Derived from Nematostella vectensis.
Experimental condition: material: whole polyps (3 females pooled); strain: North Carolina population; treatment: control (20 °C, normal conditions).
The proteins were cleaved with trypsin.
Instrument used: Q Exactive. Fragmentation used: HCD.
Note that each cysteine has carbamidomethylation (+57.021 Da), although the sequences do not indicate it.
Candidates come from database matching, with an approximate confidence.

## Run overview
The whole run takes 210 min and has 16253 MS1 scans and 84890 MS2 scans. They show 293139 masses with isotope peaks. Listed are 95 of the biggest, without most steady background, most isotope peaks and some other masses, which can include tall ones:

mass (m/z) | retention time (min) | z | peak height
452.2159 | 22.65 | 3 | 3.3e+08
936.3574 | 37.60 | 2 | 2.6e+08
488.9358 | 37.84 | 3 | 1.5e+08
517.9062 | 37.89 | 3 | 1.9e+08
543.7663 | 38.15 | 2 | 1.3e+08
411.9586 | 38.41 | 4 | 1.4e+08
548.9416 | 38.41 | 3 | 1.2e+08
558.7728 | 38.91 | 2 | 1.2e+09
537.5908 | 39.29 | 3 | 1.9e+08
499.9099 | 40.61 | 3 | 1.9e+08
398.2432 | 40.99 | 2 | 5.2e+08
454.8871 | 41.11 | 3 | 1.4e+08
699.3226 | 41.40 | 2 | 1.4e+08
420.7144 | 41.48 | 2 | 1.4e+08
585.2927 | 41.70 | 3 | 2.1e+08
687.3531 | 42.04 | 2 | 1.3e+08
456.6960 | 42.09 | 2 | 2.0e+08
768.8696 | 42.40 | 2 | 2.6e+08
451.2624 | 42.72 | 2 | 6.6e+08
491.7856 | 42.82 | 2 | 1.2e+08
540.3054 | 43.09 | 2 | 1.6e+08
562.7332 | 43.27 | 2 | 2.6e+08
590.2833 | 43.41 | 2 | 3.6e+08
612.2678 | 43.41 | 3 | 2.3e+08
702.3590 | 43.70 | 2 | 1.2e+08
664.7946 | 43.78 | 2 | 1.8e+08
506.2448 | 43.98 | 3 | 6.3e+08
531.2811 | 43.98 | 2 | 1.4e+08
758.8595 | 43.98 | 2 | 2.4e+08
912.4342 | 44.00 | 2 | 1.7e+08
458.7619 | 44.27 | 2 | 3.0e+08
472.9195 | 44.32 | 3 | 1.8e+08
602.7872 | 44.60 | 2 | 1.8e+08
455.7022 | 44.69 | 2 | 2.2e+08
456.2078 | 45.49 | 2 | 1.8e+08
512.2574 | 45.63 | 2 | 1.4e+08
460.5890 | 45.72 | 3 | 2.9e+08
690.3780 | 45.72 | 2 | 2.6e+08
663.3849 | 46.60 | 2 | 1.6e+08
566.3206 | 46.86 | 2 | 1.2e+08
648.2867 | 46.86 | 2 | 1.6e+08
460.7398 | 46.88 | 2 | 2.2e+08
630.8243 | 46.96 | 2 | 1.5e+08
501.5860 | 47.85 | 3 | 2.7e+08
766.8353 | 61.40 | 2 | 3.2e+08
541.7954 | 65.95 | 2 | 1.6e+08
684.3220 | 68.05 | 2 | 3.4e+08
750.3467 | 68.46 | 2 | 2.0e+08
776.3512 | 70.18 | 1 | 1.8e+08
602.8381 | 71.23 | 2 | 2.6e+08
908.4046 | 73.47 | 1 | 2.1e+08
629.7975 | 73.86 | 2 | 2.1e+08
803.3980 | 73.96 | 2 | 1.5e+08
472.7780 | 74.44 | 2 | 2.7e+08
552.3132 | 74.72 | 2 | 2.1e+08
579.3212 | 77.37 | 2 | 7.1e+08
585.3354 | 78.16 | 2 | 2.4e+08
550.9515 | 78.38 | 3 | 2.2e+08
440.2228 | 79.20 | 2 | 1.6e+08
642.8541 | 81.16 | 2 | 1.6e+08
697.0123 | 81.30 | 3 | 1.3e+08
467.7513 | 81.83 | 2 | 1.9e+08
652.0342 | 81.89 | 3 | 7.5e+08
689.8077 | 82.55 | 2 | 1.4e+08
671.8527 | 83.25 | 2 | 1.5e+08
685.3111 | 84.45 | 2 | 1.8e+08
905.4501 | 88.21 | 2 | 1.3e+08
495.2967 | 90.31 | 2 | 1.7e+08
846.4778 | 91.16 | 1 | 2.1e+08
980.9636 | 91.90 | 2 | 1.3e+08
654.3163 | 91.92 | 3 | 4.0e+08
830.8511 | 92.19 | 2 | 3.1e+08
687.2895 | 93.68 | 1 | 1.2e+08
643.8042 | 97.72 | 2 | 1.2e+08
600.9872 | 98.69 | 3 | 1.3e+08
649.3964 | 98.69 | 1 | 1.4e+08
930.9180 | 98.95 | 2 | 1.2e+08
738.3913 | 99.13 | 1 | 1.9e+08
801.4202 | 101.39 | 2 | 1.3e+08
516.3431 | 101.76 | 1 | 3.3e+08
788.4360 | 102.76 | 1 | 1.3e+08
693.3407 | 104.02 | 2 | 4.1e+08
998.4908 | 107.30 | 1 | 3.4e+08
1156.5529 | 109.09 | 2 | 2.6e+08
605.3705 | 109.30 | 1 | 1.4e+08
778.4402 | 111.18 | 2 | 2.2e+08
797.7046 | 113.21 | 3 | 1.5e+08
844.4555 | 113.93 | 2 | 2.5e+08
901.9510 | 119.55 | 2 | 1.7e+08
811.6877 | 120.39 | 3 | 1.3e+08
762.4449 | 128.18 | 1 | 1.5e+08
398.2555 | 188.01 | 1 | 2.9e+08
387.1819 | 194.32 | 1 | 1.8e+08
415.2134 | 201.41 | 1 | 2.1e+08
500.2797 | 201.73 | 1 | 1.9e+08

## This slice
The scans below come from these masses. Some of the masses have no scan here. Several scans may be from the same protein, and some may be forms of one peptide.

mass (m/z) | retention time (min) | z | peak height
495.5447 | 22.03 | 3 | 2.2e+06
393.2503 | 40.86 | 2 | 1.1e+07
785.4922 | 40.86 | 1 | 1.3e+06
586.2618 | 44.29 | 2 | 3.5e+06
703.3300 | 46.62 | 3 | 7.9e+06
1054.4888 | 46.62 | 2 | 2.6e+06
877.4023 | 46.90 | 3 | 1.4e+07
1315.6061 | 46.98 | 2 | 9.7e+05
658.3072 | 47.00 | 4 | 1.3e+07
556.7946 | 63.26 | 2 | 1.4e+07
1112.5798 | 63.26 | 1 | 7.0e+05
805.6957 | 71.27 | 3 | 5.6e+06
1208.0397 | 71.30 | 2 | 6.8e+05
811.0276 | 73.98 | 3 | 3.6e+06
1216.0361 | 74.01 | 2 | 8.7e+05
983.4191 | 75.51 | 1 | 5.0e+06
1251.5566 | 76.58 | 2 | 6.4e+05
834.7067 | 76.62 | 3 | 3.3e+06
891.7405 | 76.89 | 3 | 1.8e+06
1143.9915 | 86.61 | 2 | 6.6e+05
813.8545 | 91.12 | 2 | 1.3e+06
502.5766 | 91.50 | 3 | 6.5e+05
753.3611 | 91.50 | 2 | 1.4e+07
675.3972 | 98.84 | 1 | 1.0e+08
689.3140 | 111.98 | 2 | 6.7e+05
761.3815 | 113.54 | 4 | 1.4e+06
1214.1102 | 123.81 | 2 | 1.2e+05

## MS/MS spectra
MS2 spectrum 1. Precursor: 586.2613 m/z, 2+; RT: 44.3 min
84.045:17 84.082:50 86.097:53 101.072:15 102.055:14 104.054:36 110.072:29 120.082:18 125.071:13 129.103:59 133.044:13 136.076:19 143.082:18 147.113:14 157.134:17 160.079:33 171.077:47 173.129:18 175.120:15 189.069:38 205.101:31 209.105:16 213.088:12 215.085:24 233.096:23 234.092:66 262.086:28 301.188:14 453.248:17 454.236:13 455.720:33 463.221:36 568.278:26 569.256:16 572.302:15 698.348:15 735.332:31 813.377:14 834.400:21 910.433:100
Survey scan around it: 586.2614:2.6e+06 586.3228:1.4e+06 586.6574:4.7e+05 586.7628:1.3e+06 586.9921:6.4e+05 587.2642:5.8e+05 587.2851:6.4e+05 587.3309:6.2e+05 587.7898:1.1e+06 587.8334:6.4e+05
Annotation:
| m/z | ion |
|---|---|
| 147.113 | y1 |
| 301.188 | y3 |
| 698.348 | y6 |
| 813.377 | y7 |
| 910.433 | y8 |
| 455.720 | y8(2+) |
| 262.086 | b2 |
| 129.103 | y1-18 |
| 133.044 | a1 |
| 234.092 | a2 |
| 84.082 | K-17 immonium |
| 136.076 | Y immonium |
Sequence: CTPDYAYGPK (confidence 0.99)
Source protein: peptidylprolyl isomerase (NEMVEDRAFT_v1g137650, A7SY88)

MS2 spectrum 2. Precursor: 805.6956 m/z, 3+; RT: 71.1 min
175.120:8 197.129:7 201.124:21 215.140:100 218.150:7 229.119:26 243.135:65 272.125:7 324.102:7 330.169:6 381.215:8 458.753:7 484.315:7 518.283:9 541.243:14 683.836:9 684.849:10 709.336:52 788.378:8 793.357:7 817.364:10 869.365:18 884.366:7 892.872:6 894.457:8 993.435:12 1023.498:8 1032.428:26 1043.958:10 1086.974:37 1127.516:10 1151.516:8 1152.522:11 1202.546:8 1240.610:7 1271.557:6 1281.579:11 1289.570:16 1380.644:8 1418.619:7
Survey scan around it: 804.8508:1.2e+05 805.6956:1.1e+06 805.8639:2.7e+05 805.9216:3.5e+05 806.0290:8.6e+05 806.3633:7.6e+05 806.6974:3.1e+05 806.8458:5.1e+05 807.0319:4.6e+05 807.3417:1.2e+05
Annotation:
| m/z | ion |
|---|---|
| 218.150 | y2 |
| 381.215 | y3 |
| 541.243 | y4 |
| 709.336 | y6 |
| 869.365 | y7 |
| 1032.428 | y8 |
| 1202.546 | y10 |
| 1289.570 | y11 |
| 1418.619 | y12 |
| 892.872 | y15(2+) |
| 1086.974 | y19(2+) |
| 243.135 | b2 |
| 330.169 | b3 |
| 201.124 | y2-17 |
| 1271.557 | y11-18 |
| 884.366 | y15-17(2+) |
| 215.140 | a2 |
| 324.102 | YC internal |
Sequence: LESTTVNDHESGIYCPACYAK (confidence 0.99)
Source protein: Cysteine and glycine-rich protein (muscle Lim 1.2, I2G9D7)

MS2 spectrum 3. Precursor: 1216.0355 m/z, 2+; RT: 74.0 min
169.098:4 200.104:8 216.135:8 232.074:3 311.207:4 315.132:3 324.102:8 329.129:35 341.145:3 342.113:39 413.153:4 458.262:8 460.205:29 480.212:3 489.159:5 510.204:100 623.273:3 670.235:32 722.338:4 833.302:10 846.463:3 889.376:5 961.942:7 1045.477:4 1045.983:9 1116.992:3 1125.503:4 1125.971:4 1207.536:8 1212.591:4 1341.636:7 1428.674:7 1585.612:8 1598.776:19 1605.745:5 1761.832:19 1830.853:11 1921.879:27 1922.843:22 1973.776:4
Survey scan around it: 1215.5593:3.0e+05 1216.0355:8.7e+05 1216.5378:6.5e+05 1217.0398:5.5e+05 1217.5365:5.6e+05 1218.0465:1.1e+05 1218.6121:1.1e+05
Annotation:
| m/z | ion |
|---|---|
| 342.113 | y2 |
| 413.153 | y3 |
| 510.204 | y4 |
| 670.235 | y5 |
| 833.302 | y6 |
| 1585.612 | y13 |
| 216.135 | b2 |
| 458.262 | b4 |
| 846.463 | b8 |
| 1212.591 | b11 |
| 1341.636 | b12 |
| 1428.674 | b13 |
| 1598.776 | b15 |
| 1761.832 | b16 |
| 1921.879 | b17 |
| 1045.477 | b19(2+) |
| 1125.503 | b20(2+) |
| 324.102 | y2-18 |
| 311.207 | b3-18 |
| 1116.992 | b20-17(2+) |
| 1207.536 | prec-17(2+) |
| 169.098 | PA internal |
| 232.074 | AC internal |
| 329.129 | CPA internal |
| 489.159 | CPAC internal |
| 1045.983 | b19(2+) 13C |
Sequence: SKLESTTVNDHESGIYCPACY (confidence 0.99)
Source protein: Cysteine and glycine-rich protein (muscle Lim 1.2, I2G9D7)

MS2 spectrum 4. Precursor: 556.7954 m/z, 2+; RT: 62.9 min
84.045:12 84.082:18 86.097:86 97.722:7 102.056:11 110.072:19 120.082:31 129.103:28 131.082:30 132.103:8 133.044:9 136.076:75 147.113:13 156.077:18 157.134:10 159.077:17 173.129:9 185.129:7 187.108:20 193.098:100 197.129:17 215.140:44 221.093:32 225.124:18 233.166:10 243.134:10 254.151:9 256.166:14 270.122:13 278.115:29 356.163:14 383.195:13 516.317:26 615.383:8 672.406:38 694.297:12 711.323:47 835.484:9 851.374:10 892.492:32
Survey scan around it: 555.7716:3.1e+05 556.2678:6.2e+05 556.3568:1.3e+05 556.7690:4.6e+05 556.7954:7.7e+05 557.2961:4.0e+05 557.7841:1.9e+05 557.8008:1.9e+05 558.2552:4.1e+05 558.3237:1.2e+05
Annotation:
| m/z | ion |
|---|---|
| 147.113 | y1 |
| 516.317 | y6 |
| 615.383 | y7 |
| 672.406 | y8 |
| 892.492 | y10 |
| 221.093 | b2 |
| 278.115 | b3 |
| 129.103 | y1-18 |
| 193.098 | a2 |
| 157.134 | AL-28 internal |
| 185.129 | AL internal |
| 84.082 | K-17 immonium |
| 86.097 | L/I immonium |
| 136.076 | Y immonium |
Sequence: GYGYGVGAGALK (confidence 0.99)
Source protein: Cysteine and glycine-rich protein (muscle Lim 1.2, I2G9D7)

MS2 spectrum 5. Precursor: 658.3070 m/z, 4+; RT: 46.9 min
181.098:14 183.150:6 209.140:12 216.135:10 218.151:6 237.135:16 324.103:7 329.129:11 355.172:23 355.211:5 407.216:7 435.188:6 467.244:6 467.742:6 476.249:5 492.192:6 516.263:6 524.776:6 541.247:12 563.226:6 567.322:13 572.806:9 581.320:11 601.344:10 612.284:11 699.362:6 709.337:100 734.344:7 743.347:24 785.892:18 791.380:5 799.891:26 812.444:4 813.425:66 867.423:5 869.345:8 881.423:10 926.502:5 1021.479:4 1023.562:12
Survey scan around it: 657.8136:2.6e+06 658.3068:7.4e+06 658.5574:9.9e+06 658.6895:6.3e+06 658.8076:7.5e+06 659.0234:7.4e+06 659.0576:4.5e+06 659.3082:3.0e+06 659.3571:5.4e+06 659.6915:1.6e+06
Compared with scan 3, the neutral mass is about 199.14 Da heavier. Shared peaks include that scan's b2. Moved by the same mass: that scan's y2 to 541.247 (y4 here), y3 to 612.284 (y5 here), y4 to 709.337 (y6 here).
Annotation:
| m/z | ion |
|---|---|
| 218.151 | y2 |
| 541.247 | y4 |
| 612.284 | y5 |
| 709.337 | y6 |
| 355.172 | y6(2+) |
| 435.188 | y7(2+) |
| 216.135 | b2 |
| 743.347 | b14(2+) |
| 799.891 | b15(2+) |
| 881.423 | b16(2+) |
| 734.344 | b14-18(2+) |
| 791.380 | b15-17(2+) |
| 324.103 | YC internal |
| 329.129 | CPA internal |
| 492.192 | YCPA internal |
Sequence: SKLESTTVNDHESGIYCPACYAK (confidence 0.90)
Source protein: Cysteine and glycine-rich protein (muscle Lim 1.2, I2G9D7)

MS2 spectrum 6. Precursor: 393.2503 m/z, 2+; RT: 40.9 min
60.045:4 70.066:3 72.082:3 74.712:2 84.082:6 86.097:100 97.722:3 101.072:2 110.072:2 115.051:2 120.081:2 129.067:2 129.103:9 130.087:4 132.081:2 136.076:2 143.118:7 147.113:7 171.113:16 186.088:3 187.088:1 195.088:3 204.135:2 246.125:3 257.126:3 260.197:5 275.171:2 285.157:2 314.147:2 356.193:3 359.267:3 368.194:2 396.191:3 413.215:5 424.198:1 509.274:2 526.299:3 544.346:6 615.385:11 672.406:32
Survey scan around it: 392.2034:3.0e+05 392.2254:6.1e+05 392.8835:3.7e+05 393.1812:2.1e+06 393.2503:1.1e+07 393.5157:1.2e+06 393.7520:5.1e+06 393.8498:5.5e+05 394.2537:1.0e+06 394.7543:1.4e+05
Annotation:
| m/z | ion |
|---|---|
| 147.113 | y1 |
| 260.197 | y2 |
| 359.267 | y3 |
| 544.346 | y5 |
| 615.385 | y6 |
| 672.406 | y7 |
| 171.113 | b2 |
| 526.299 | b6 |
| 129.103 | y1-18 |
| 130.087 | y1-17 |
| 509.274 | b6-17 |
| 143.118 | a2 |
| 129.067 | GA internal |
| 186.088 | GQ internal |
| 257.126 | AGQ internal |
| 285.157 | GQV internal |
| 314.147 | GAGQ internal |
| 356.193 | AGQV internal |
| 72.082 | V immonium |
| 84.082 | K-17 immonium |
| 86.097 | L/I immonium |
| 101.072 | Q immonium |
Sequence: LGAGQVIK (confidence 0.99)
Source protein: peptidylprolyl isomerase (NEMVEDRAFT_v1g137650, A7SY88)

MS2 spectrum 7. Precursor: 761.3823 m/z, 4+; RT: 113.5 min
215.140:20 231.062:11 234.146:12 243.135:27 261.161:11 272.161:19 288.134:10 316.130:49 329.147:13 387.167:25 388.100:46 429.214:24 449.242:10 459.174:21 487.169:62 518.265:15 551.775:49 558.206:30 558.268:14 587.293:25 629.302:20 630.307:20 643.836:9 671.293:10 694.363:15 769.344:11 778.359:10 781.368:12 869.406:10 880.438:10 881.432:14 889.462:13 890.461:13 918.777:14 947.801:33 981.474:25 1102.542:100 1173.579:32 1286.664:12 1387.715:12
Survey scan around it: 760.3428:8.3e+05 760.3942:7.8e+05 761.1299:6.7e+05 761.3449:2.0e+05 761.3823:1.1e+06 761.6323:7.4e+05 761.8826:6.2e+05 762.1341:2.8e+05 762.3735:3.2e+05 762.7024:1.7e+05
Annotation:
| m/z | ion |
|---|---|
| 234.146 | y2 |
| 890.461 | y8 |
| 1102.542 | y10 |
| 551.775 | y10(2+) |
| 1173.579 | y11 |
| 587.293 | y11(2+) |
| 1286.664 | y12 |
| 643.836 | y12(2+) |
| 1387.715 | y13 |
| 694.363 | y13(2+) |
| 881.432 | y25(3+) |
| 947.801 | y27(3+) |
| 272.161 | b3 |
| 869.406 | b17-18(2+) |
| 215.140 | IT internal |
| 243.135 | EI internal |
| 329.147 | AQE internal |
Sequence: SLAQEIMHAVGDSSDITLAPDEKQEAASK at M+1 (confidence 0.85)
Source protein: TIR domain-containing protein (NEMVEDRAFT_v1g243976, A7SAI7)

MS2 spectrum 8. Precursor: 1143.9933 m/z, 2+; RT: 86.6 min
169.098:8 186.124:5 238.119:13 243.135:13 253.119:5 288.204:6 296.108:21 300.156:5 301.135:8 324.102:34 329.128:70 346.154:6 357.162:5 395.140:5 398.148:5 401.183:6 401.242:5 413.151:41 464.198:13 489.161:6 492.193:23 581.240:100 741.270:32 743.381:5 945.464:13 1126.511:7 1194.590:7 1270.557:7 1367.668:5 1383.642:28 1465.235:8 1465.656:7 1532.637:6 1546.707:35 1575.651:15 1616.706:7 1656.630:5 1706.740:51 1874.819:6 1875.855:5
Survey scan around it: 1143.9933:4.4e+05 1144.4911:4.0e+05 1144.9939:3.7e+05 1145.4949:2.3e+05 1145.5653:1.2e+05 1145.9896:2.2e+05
Relative to scan 2, the neutral mass is about 128.09 Da lighter. The peaks in common include scan 2's b2. Moved by the same mass: that scan's y3 to 253.119 (y2 here), y4 to 413.151 (y3 here), y6 to 581.240 (y5 here), y7 to 741.270 (y6 here).
Annotation:
| m/z | ion |
|---|---|
| 253.119 | y2 |
| 413.151 | y3 |
| 581.240 | y5 |
| 741.270 | y6 |
| 1656.630 | y14 |
| 243.135 | b2 |
| 1126.511 | b10 |
| 1270.557 | b12 |
| 1383.642 | b13 |
| 1546.707 | b14 |
| 1706.740 | b15 |
| 1874.819 | b17 |
| 395.140 | y3-18 |
| 169.098 | PA internal |
| 296.108 | YC-28 internal |
| 324.102 | YC internal |
| 329.128 | CPA internal |
| 489.161 | CPAC internal |
| 492.193 | YCPA internal |
Sequence: LESTTVNDHESGIYCPACYA (confidence 0.90)
Source protein: Cysteine and glycine-rich protein (muscle Lim 1.2, I2G9D7)

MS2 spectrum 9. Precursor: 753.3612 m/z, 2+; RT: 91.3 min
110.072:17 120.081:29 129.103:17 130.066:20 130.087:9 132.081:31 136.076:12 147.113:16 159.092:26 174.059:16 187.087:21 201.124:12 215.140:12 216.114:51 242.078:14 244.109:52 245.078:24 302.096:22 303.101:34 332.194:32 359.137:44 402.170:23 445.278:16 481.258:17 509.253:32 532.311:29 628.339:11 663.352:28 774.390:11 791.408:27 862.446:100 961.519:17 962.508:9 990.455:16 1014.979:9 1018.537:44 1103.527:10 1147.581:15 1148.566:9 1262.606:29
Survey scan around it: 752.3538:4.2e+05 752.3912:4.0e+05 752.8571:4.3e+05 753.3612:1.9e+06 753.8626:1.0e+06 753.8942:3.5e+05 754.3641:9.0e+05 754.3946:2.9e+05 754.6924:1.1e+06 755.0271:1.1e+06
Annotation:
| m/z | ion |
|---|---|
| 147.113 | y1 |
| 332.194 | y3 |
| 445.278 | y4 |
| 532.311 | y5 |
| 663.352 | y6 |
| 791.408 | y7 |
| 862.446 | y8 |
| 961.519 | y9 |
| 481.258 | y9(2+) |
| 1018.537 | y10 |
| 1147.581 | y11 |
| 1262.606 | y12 |
| 244.109 | b2 |
| 359.137 | b3 |
| 129.103 | y1-18 |
| 130.087 | y1-17 |
| 774.390 | y7-17 |
| 216.114 | a2 |
| 201.124 | SL internal |
| 245.078 | DE internal |
| 302.096 | DEG internal |
| 159.092 | W immonium |
Sequence: GWDEGVAQMSLGQK (confidence 0.99)
Source protein: peptidylprolyl isomerase (NEMVEDRAFT_v1g137650, A7SY88)

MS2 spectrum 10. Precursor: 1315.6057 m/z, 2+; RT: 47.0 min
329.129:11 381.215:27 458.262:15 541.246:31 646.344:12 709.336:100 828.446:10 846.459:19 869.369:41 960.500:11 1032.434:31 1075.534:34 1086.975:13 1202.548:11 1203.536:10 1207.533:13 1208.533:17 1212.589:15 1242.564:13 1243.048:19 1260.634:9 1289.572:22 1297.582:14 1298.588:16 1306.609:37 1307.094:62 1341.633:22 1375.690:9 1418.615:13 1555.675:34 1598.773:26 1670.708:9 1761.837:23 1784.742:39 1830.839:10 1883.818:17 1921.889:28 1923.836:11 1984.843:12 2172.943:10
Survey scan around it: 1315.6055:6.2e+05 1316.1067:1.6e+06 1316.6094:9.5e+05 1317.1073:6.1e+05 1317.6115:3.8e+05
Compared with scan 3, this peptide measures about 199.14 Da heavier. Shared peaks include scan 3's b4, b8, b11, b12, b15 and b16. Moved by the same mass: that scan's y2 to 541.246 (y4 here), y4 to 709.336 (y6 here), y5 to 869.369 (y7 here), y6 to 1032.434 (y8 here), y13 to 1784.742 (y15 here).
Annotation:
| m/z | ion |
|---|---|
| 381.215 | y3 |
| 541.246 | y4 |
| 709.336 | y6 |
| 869.369 | y7 |
| 1032.434 | y8 |
| 1202.548 | y10 |
| 1289.572 | y11 |
| 1418.615 | y12 |
| 1555.675 | y13 |
| 1670.708 | y14 |
| 1784.742 | y15 |
| 1883.818 | y16 |
| 1984.843 | y17 |
| 2172.943 | y19 |
| 1086.975 | y19(2+) |
| 458.262 | b4 |
| 646.344 | b6 |
| 846.459 | b8 |
| 960.500 | b9 |
| 1075.534 | b10 |
| 1212.589 | b11 |
| 1341.633 | b12 |
| 1598.773 | b15 |
| 1761.837 | b16 |
| 828.446 | b8-18 |
| 1306.609 | prec-18(2+) |
| 1307.094 | prec-17(2+) |
| 329.129 | CPA internal |
Sequence: SKLESTTVNDHESGIYCPACYAK (confidence 0.99)
Source protein: Cysteine and glycine-rich protein (muscle Lim 1.2, I2G9D7)

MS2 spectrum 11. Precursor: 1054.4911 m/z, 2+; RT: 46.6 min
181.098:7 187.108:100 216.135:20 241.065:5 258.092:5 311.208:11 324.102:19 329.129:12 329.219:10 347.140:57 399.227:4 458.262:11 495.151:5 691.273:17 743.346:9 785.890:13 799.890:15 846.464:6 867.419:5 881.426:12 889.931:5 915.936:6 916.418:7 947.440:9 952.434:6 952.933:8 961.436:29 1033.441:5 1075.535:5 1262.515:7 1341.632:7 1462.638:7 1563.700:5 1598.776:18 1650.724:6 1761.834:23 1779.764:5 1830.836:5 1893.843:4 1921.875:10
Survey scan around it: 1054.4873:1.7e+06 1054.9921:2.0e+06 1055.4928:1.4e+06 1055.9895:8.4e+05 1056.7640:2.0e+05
Relative to scan 3, this peptide measures about 323.09 Da lighter. Shared peaks include scan 3's b2, b4, b8, b12, b15, b16 and b17. Shifted by that mass: that scan's y4 to 187.108 (y2 here), y5 to 347.140 (y3 here), y13 to 1262.515 (y11 here).
Annotation:
| m/z | ion |
|---|---|
| 187.108 | y2 |
| 347.140 | y3 |
| 1033.441 | y9 |
| 1262.515 | y11 |
| 1462.638 | y13 |
| 1650.724 | y15 |
| 1779.764 | y16 |
| 216.135 | b2 |
| 329.219 | b3 |
| 458.262 | b4 |
| 846.464 | b8 |
| 1075.535 | b10 |
| 1341.632 | b12 |
| 743.346 | b14(2+) |
| 1598.776 | b15 |
| 799.890 | b15(2+) |
| 1761.834 | b16 |
| 881.426 | b16(2+) |
| 1921.875 | b17 |
| 961.436 | b17(2+) |
| 329.129 | y3-18 |
| 311.208 | b3-18 |
| 952.434 | b17-18(2+) |
| 952.933 | b17-17(2+) |
| 258.092 | CP internal |
| 324.102 | YC internal |
Sequence: SKLESTTVNDHESGIYCPA (confidence 0.99)
Source protein: Cysteine and glycine-rich protein (muscle Lim 1.2, I2G9D7)

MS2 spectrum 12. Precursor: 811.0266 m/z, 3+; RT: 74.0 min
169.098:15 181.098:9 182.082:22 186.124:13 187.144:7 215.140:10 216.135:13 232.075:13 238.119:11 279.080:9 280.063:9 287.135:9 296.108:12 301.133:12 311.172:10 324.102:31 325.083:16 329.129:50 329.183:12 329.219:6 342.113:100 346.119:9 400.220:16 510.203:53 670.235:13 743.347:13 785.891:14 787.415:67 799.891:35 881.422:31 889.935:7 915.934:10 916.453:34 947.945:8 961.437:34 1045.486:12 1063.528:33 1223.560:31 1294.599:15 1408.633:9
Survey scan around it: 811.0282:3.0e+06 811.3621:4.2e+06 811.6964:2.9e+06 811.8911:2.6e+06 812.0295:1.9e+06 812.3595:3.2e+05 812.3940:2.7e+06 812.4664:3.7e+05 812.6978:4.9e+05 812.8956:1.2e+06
The same neutral mass as scan 3, in a different charge state and at about the same time. The peaks in common include scan 3's b2, b19(2+), y2, y4 and y5.
Annotation:
| m/z | ion |
|---|---|
| 182.082 | y1 |
| 342.113 | y2 |
| 510.203 | y4 |
| 670.235 | y5 |
| 216.135 | b2 |
| 329.219 | b3 |
| 743.347 | b14(2+) |
| 799.891 | b15(2+) |
| 881.422 | b16(2+) |
| 961.437 | b17(2+) |
| 1045.486 | b19(2+) |
| 324.102 | y2-18 |
| 329.129 | CPA internal |
Sequence: SKLESTTVNDHESGIYCPACY (confidence 0.90)
Source protein: Cysteine and glycine-rich protein (muscle Lim 1.2, I2G9D7)

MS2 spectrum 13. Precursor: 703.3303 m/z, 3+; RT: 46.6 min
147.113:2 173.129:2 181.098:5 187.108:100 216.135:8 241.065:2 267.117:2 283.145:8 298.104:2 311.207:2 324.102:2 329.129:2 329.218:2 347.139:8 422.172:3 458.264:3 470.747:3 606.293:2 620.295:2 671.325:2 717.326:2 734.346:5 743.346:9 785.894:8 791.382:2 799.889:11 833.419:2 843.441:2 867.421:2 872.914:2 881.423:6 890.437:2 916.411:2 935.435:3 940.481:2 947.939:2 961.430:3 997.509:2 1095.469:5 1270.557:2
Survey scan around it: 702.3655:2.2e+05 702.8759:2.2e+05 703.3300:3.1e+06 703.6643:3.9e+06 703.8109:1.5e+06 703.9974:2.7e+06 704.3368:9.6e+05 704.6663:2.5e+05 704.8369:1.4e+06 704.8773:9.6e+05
Same neutral mass as scan 11, at another charge and at about the same time. Shared peaks include that scan's b3, b4, b14(2+), b15(2+), b16(2+), b17(2+), y2 and y3.
Annotation:
| m/z | ion |
|---|---|
| 187.108 | y2 |
| 347.139 | y3 |
| 216.135 | b2 |
| 329.218 | b3 |
| 458.264 | b4 |
| 671.325 | b12(2+) |
| 743.346 | b14(2+) |
| 799.889 | b15(2+) |
| 881.423 | b16(2+) |
| 961.430 | b17(2+) |
| 329.129 | y3-18 |
| 311.207 | b3-18 |
| 734.346 | b14-18(2+) |
| 791.382 | b15-17(2+) |
| 872.914 | b16-17(2+) |
| 324.102 | YC internal |
Sequence: SKLESTTVNDHESGIYCPA (confidence 0.90)
Source protein: Cysteine and glycine-rich protein (muscle Lim 1.2, I2G9D7)

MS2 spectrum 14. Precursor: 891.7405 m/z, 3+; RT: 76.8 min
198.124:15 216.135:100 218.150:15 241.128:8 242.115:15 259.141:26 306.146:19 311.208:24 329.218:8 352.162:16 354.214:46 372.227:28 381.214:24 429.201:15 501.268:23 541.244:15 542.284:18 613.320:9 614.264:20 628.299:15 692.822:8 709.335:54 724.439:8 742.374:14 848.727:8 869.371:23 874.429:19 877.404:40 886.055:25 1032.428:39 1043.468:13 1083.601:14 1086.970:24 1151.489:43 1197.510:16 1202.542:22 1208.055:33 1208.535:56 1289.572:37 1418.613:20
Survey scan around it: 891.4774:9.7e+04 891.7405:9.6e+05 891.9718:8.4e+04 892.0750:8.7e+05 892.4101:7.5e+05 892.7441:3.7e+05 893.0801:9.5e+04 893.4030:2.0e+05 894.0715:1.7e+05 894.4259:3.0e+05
Relative to scan 5, the neutral mass is about 43.00 Da heavier. Shared peaks include scan 5's y2, y4 and y6. Moved by the same mass: scan 5's b2 to 259.141.
Annotation:
| m/z | ion |
|---|---|
| 218.150 | y2 |
| 381.214 | y3 |
| 541.244 | y4 |
| 709.335 | y6 |
| 869.371 | y7 |
| 1032.428 | y8 |
| 1202.542 | y10 |
| 1289.572 | y11 |
| 1418.613 | y12 |
| 1043.468 | y18(2+) |
| 1086.970 | y19(2+) |
| 1151.489 | y20(2+) |
| 1208.055 | y21(2+) |
| 259.141 | b2 |
| 372.227 | b3 |
| 501.268 | b4 |
| 628.299 | b11(2+) |
| 692.822 | b12(2+) |
| 241.128 | b2-18 |
| 242.115 | b2-17 |
| 354.214 | b3-18 |
| 886.055 | prec-17(3+) |
Sequence: [Carbamyl]-SKLESTTVNDHESGIYCPACYAK (confidence 0.80)
Source protein: Cysteine and glycine-rich protein (muscle Lim 1.2, I2G9D7), if the peptide is right

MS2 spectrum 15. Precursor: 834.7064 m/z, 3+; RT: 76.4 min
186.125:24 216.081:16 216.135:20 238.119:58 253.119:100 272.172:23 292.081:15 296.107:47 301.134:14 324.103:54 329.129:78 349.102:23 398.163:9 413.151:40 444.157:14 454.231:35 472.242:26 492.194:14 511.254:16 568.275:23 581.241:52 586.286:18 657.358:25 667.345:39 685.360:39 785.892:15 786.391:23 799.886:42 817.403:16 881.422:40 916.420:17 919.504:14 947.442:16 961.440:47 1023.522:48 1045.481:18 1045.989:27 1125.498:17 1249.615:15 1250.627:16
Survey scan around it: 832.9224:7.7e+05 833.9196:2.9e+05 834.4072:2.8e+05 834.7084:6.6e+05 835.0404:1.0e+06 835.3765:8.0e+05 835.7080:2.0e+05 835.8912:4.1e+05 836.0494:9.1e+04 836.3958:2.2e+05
Against scan 12, this peptide measures about 71.04 Da heavier. The peaks in common include that scan's b2, b15(2+), b16(2+), b17(2+) and b19(2+). Shifted by that mass: that scan's y1 to 253.119 (y2 here), y2 to 413.151 (y3 here), y4 to 581.241 (y5 here).
Annotation:
| m/z | ion |
|---|---|
| 253.119 | y2 |
| 413.151 | y3 |
| 581.241 | y5 |
| 216.135 | b2 |
| 799.886 | b15(2+) |
| 881.422 | b16(2+) |
| 961.440 | b17(2+) |
| 1045.481 | b19(2+) |
| 1125.498 | b20(2+) |
| 472.242 | b9-17(2+) |
| 329.129 | CPA internal |
| 492.194 | YCPA internal |
| 1045.989 | b19(2+) 13C |
Sequence: SKLESTTVNDHESGIYCPACYA (confidence 0.90)
Source protein: Cysteine and glycine-rich protein (muscle Lim 1.2, I2G9D7)

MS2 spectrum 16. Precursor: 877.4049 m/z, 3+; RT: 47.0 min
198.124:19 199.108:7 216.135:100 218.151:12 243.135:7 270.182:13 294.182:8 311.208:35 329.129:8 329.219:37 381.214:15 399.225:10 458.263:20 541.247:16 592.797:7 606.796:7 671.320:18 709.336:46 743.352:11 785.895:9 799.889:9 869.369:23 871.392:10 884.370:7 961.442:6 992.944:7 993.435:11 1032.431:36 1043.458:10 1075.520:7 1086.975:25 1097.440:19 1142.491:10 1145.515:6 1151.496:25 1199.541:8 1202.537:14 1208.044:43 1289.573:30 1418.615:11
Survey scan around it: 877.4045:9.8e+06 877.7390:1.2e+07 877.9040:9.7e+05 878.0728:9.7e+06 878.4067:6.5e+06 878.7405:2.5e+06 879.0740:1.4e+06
The same neutral mass as scan 10, in a different charge state and at about the same time. The peaks in common include scan 10's y4, y6, y7, y8, y10, y11, y12 and y19(2+).
Annotation:
| m/z | ion |
|---|---|
| 218.151 | y2 |
| 381.214 | y3 |
| 541.247 | y4 |
| 709.336 | y6 |
| 869.369 | y7 |
| 1032.431 | y8 |
| 1145.515 | y9 |
| 1202.537 | y10 |
| 1289.573 | y11 |
| 1418.615 | y12 |
| 1043.458 | y18(2+) |
| 1086.975 | y19(2+) |
| 1151.496 | y20(2+) |
| 1208.044 | y21(2+) |
| 216.135 | b2 |
| 329.219 | b3 |
| 458.263 | b4 |
| 606.796 | b11(2+) |
| 671.320 | b12(2+) |
| 743.352 | b14(2+) |
| 799.889 | b15(2+) |
| 961.442 | b17(2+) |
| 884.370 | y15-17(2+) |
| 1142.491 | y20-18(2+) |
| 198.124 | b2-18 |
| 199.108 | b2-17 |
| 311.208 | b3-18 |
| 871.392 | prec-18(3+) |
| 243.135 | LE internal |
| 329.129 | CPA internal |
Sequence: SKLESTTVNDHESGIYCPACYAK (confidence 0.99)
Source protein: Cysteine and glycine-rich protein (muscle Lim 1.2, I2G9D7)

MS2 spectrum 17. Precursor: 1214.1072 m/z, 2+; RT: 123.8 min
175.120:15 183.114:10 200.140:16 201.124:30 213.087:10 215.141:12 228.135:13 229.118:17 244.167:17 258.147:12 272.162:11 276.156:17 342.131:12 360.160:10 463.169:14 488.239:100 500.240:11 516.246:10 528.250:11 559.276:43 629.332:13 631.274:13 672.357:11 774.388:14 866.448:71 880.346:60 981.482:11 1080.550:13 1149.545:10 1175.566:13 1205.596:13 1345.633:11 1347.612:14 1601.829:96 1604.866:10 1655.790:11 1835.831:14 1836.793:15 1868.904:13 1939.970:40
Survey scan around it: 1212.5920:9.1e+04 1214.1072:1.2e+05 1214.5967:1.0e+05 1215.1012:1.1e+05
Annotation:
| m/z | ion |
|---|---|
| 276.156 | y2 |
| 488.239 | y4 |
| 559.276 | y5 |
| 672.357 | y6 |
| 1175.566 | y11 |
| 1347.612 | y13 |
| 201.124 | b2 |
| 272.162 | b3 |
| 981.482 | b9 |
| 1080.550 | b10 |
| 1868.904 | b18 |
| 1939.970 | b19 |
| 258.147 | y2-18 |
| 183.114 | b2-18 |
| 244.167 | a3 |
| 1205.596 | prec-17(2+) |
| 213.087 | PD internal |
| 215.141 | IT internal |
| 228.135 | AVG internal |
| 229.118 | DI internal |
| 342.131 | PDE internal |
Sequence: SLAQEIMHAVGDSSDITLAPDEK (confidence 0.90)
Source protein: TIR domain-containing protein (NEMVEDRAFT_v1g243976, A7SAI7)

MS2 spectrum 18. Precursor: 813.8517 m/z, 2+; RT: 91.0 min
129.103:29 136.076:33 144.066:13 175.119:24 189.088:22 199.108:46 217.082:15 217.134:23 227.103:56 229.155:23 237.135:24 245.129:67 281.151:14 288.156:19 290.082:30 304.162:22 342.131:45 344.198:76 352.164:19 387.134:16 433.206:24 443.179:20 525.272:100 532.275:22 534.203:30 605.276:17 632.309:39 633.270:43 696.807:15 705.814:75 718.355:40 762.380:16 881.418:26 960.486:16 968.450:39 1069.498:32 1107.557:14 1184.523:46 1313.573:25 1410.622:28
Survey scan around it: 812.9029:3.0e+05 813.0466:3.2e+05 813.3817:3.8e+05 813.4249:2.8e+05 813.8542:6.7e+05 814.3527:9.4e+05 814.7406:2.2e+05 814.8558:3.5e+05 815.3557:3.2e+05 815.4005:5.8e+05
Annotation:
| m/z | ion |
|---|---|
| 175.119 | y1 |
| 304.162 | y2 |
| 433.206 | y3 |
| 532.275 | y4 |
| 718.355 | y5 |
| 881.418 | y6 |
| 968.450 | y7 |
| 1069.498 | y8 |
| 1184.523 | y9 |
| 1313.573 | y10 |
| 1410.622 | y11 |
| 705.814 | y11(2+) |
| 217.082 | b2 |
| 443.179 | b4 |
| 696.807 | y11-18(2+) |
| 189.088 | a2 |
| 342.131 | PED internal |
| 136.076 | Y immonium |
Sequence: DTPEDTSYWVEER (confidence 0.99)
Source protein: TIR domain-containing protein (NEMVEDRAFT_v1g243976, A7SAI7)

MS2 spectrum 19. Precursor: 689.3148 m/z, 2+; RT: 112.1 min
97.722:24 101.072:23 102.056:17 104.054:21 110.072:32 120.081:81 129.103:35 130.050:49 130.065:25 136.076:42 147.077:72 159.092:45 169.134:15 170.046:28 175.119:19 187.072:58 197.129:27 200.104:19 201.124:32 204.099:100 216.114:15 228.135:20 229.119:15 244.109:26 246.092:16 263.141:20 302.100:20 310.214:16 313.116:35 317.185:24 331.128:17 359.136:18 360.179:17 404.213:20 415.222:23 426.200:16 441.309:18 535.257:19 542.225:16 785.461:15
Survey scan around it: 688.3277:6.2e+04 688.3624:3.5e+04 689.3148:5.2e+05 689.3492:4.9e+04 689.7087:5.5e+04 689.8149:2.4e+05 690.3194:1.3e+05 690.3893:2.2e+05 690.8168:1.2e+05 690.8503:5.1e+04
Against scan 9, the neutral mass is about 128.09 Da lighter. Shared peaks include scan 9's b2 and b3. Moved by the same mass: that scan's y3 to 204.099 (y2 here), y4 to 317.185 (y3 here), y5 to 404.213 (y4 here), y6 to 535.257 (y5 here).
Annotation:
| m/z | ion |
|---|---|
| 147.077 | y1 |
| 204.099 | y2 |
| 317.185 | y3 |
| 404.213 | y4 |
| 535.257 | y5 |
| 244.109 | b2 |
| 359.136 | b3 |
| 130.050 | y1-17 |
| 187.072 | y2-17 |
| 216.114 | a2 |
| 200.104 | AQ internal |
| 201.124 | SL internal |
| 228.135 | GVA internal |
| 302.100 | DEG internal |
| 101.072 | Q immonium |
| 102.056 | E immonium |
| 104.054 | M immonium |
| 159.092 | W immonium |
Sequence: GWDEGVAQMSLGQ (confidence 0.99)
Source protein: peptidylprolyl isomerase (NEMVEDRAFT_v1g137650, A7SY88)

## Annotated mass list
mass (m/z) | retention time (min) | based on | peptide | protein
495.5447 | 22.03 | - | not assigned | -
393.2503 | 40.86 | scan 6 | LGAGQVIK | peptidylprolyl isomerase (A7SY88)
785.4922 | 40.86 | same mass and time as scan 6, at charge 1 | LGAGQVIK | peptidylprolyl isomerase (A7SY88)
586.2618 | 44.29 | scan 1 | CTPDYAYGPK | peptidylprolyl isomerase (A7SY88)
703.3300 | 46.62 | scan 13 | SKLESTTVNDHESGIYCPA | muscle Lim 1.2
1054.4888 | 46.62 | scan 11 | SKLESTTVNDHESGIYCPA | muscle Lim 1.2
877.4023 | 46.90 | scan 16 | SKLESTTVNDHESGIYCPACYAK | muscle Lim 1.2
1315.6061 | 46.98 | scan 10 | SKLESTTVNDHESGIYCPACYAK | muscle Lim 1.2
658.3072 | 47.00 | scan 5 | SKLESTTVNDHESGIYCPACYAK | muscle Lim 1.2
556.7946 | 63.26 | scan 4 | GYGYGVGAGALK | muscle Lim 1.2
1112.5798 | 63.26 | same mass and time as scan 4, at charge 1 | GYGYGVGAGALK | muscle Lim 1.2
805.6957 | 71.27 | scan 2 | LESTTVNDHESGIYCPACYAK | muscle Lim 1.2
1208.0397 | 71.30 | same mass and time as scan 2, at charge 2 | LESTTVNDHESGIYCPACYAK | muscle Lim 1.2
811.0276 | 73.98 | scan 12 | SKLESTTVNDHESGIYCPACY | muscle Lim 1.2
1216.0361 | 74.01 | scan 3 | SKLESTTVNDHESGIYCPACY | muscle Lim 1.2
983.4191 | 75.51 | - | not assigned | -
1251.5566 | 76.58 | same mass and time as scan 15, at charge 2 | SKLESTTVNDHESGIYCPACYA | muscle Lim 1.2
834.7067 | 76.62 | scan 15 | SKLESTTVNDHESGIYCPACYA | muscle Lim 1.2
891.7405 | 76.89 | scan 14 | [Carbamyl]-SKLESTTVNDHESGIYCPACYAK (uncertain) | muscle Lim 1.2, if the peptide is right
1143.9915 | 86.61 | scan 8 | LESTTVNDHESGIYCPACYA | muscle Lim 1.2
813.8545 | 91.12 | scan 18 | DTPEDTSYWVEER | TIR domain-containing protein (A7SAI7)
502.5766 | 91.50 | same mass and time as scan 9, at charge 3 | GWDEGVAQMSLGQK | peptidylprolyl isomerase (A7SY88)
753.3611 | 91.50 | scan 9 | GWDEGVAQMSLGQK | peptidylprolyl isomerase (A7SY88)
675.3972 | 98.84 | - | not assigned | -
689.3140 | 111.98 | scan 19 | GWDEGVAQMSLGQ | peptidylprolyl isomerase (A7SY88)
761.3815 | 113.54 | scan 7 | SLAQEIMHAVGDSSDITLAPDEKQEAASK at M+1 | TIR domain-containing protein (A7SAI7)
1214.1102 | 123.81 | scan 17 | SLAQEIMHAVGDSSDITLAPDEK | TIR domain-containing protein (A7SAI7)

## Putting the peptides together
- Scans 1, 6, 9 and 19: 4 peptides of peptidylprolyl isomerase (NEMVEDRAFT_v1g137650, A7SY88). These scans cover residues 51-72 and 77-86 of its 100 residues.
- Scans 2, 3, 4, 5, 8, 10, 11, 12, 13, 15 and 16: 7 peptides of Cysteine and glycine-rich protein (muscle Lim 1.2, I2G9D7). These scans cover residues 147-169 and 175-186 of its 190 residues. Scan 14 may belong here too.
- Scans 7, 17 and 18: 3 peptides of TIR domain-containing protein (NEMVEDRAFT_v1g243976, A7SAI7). These scans cover residues 127-155 and 203-215 of its 303 residues.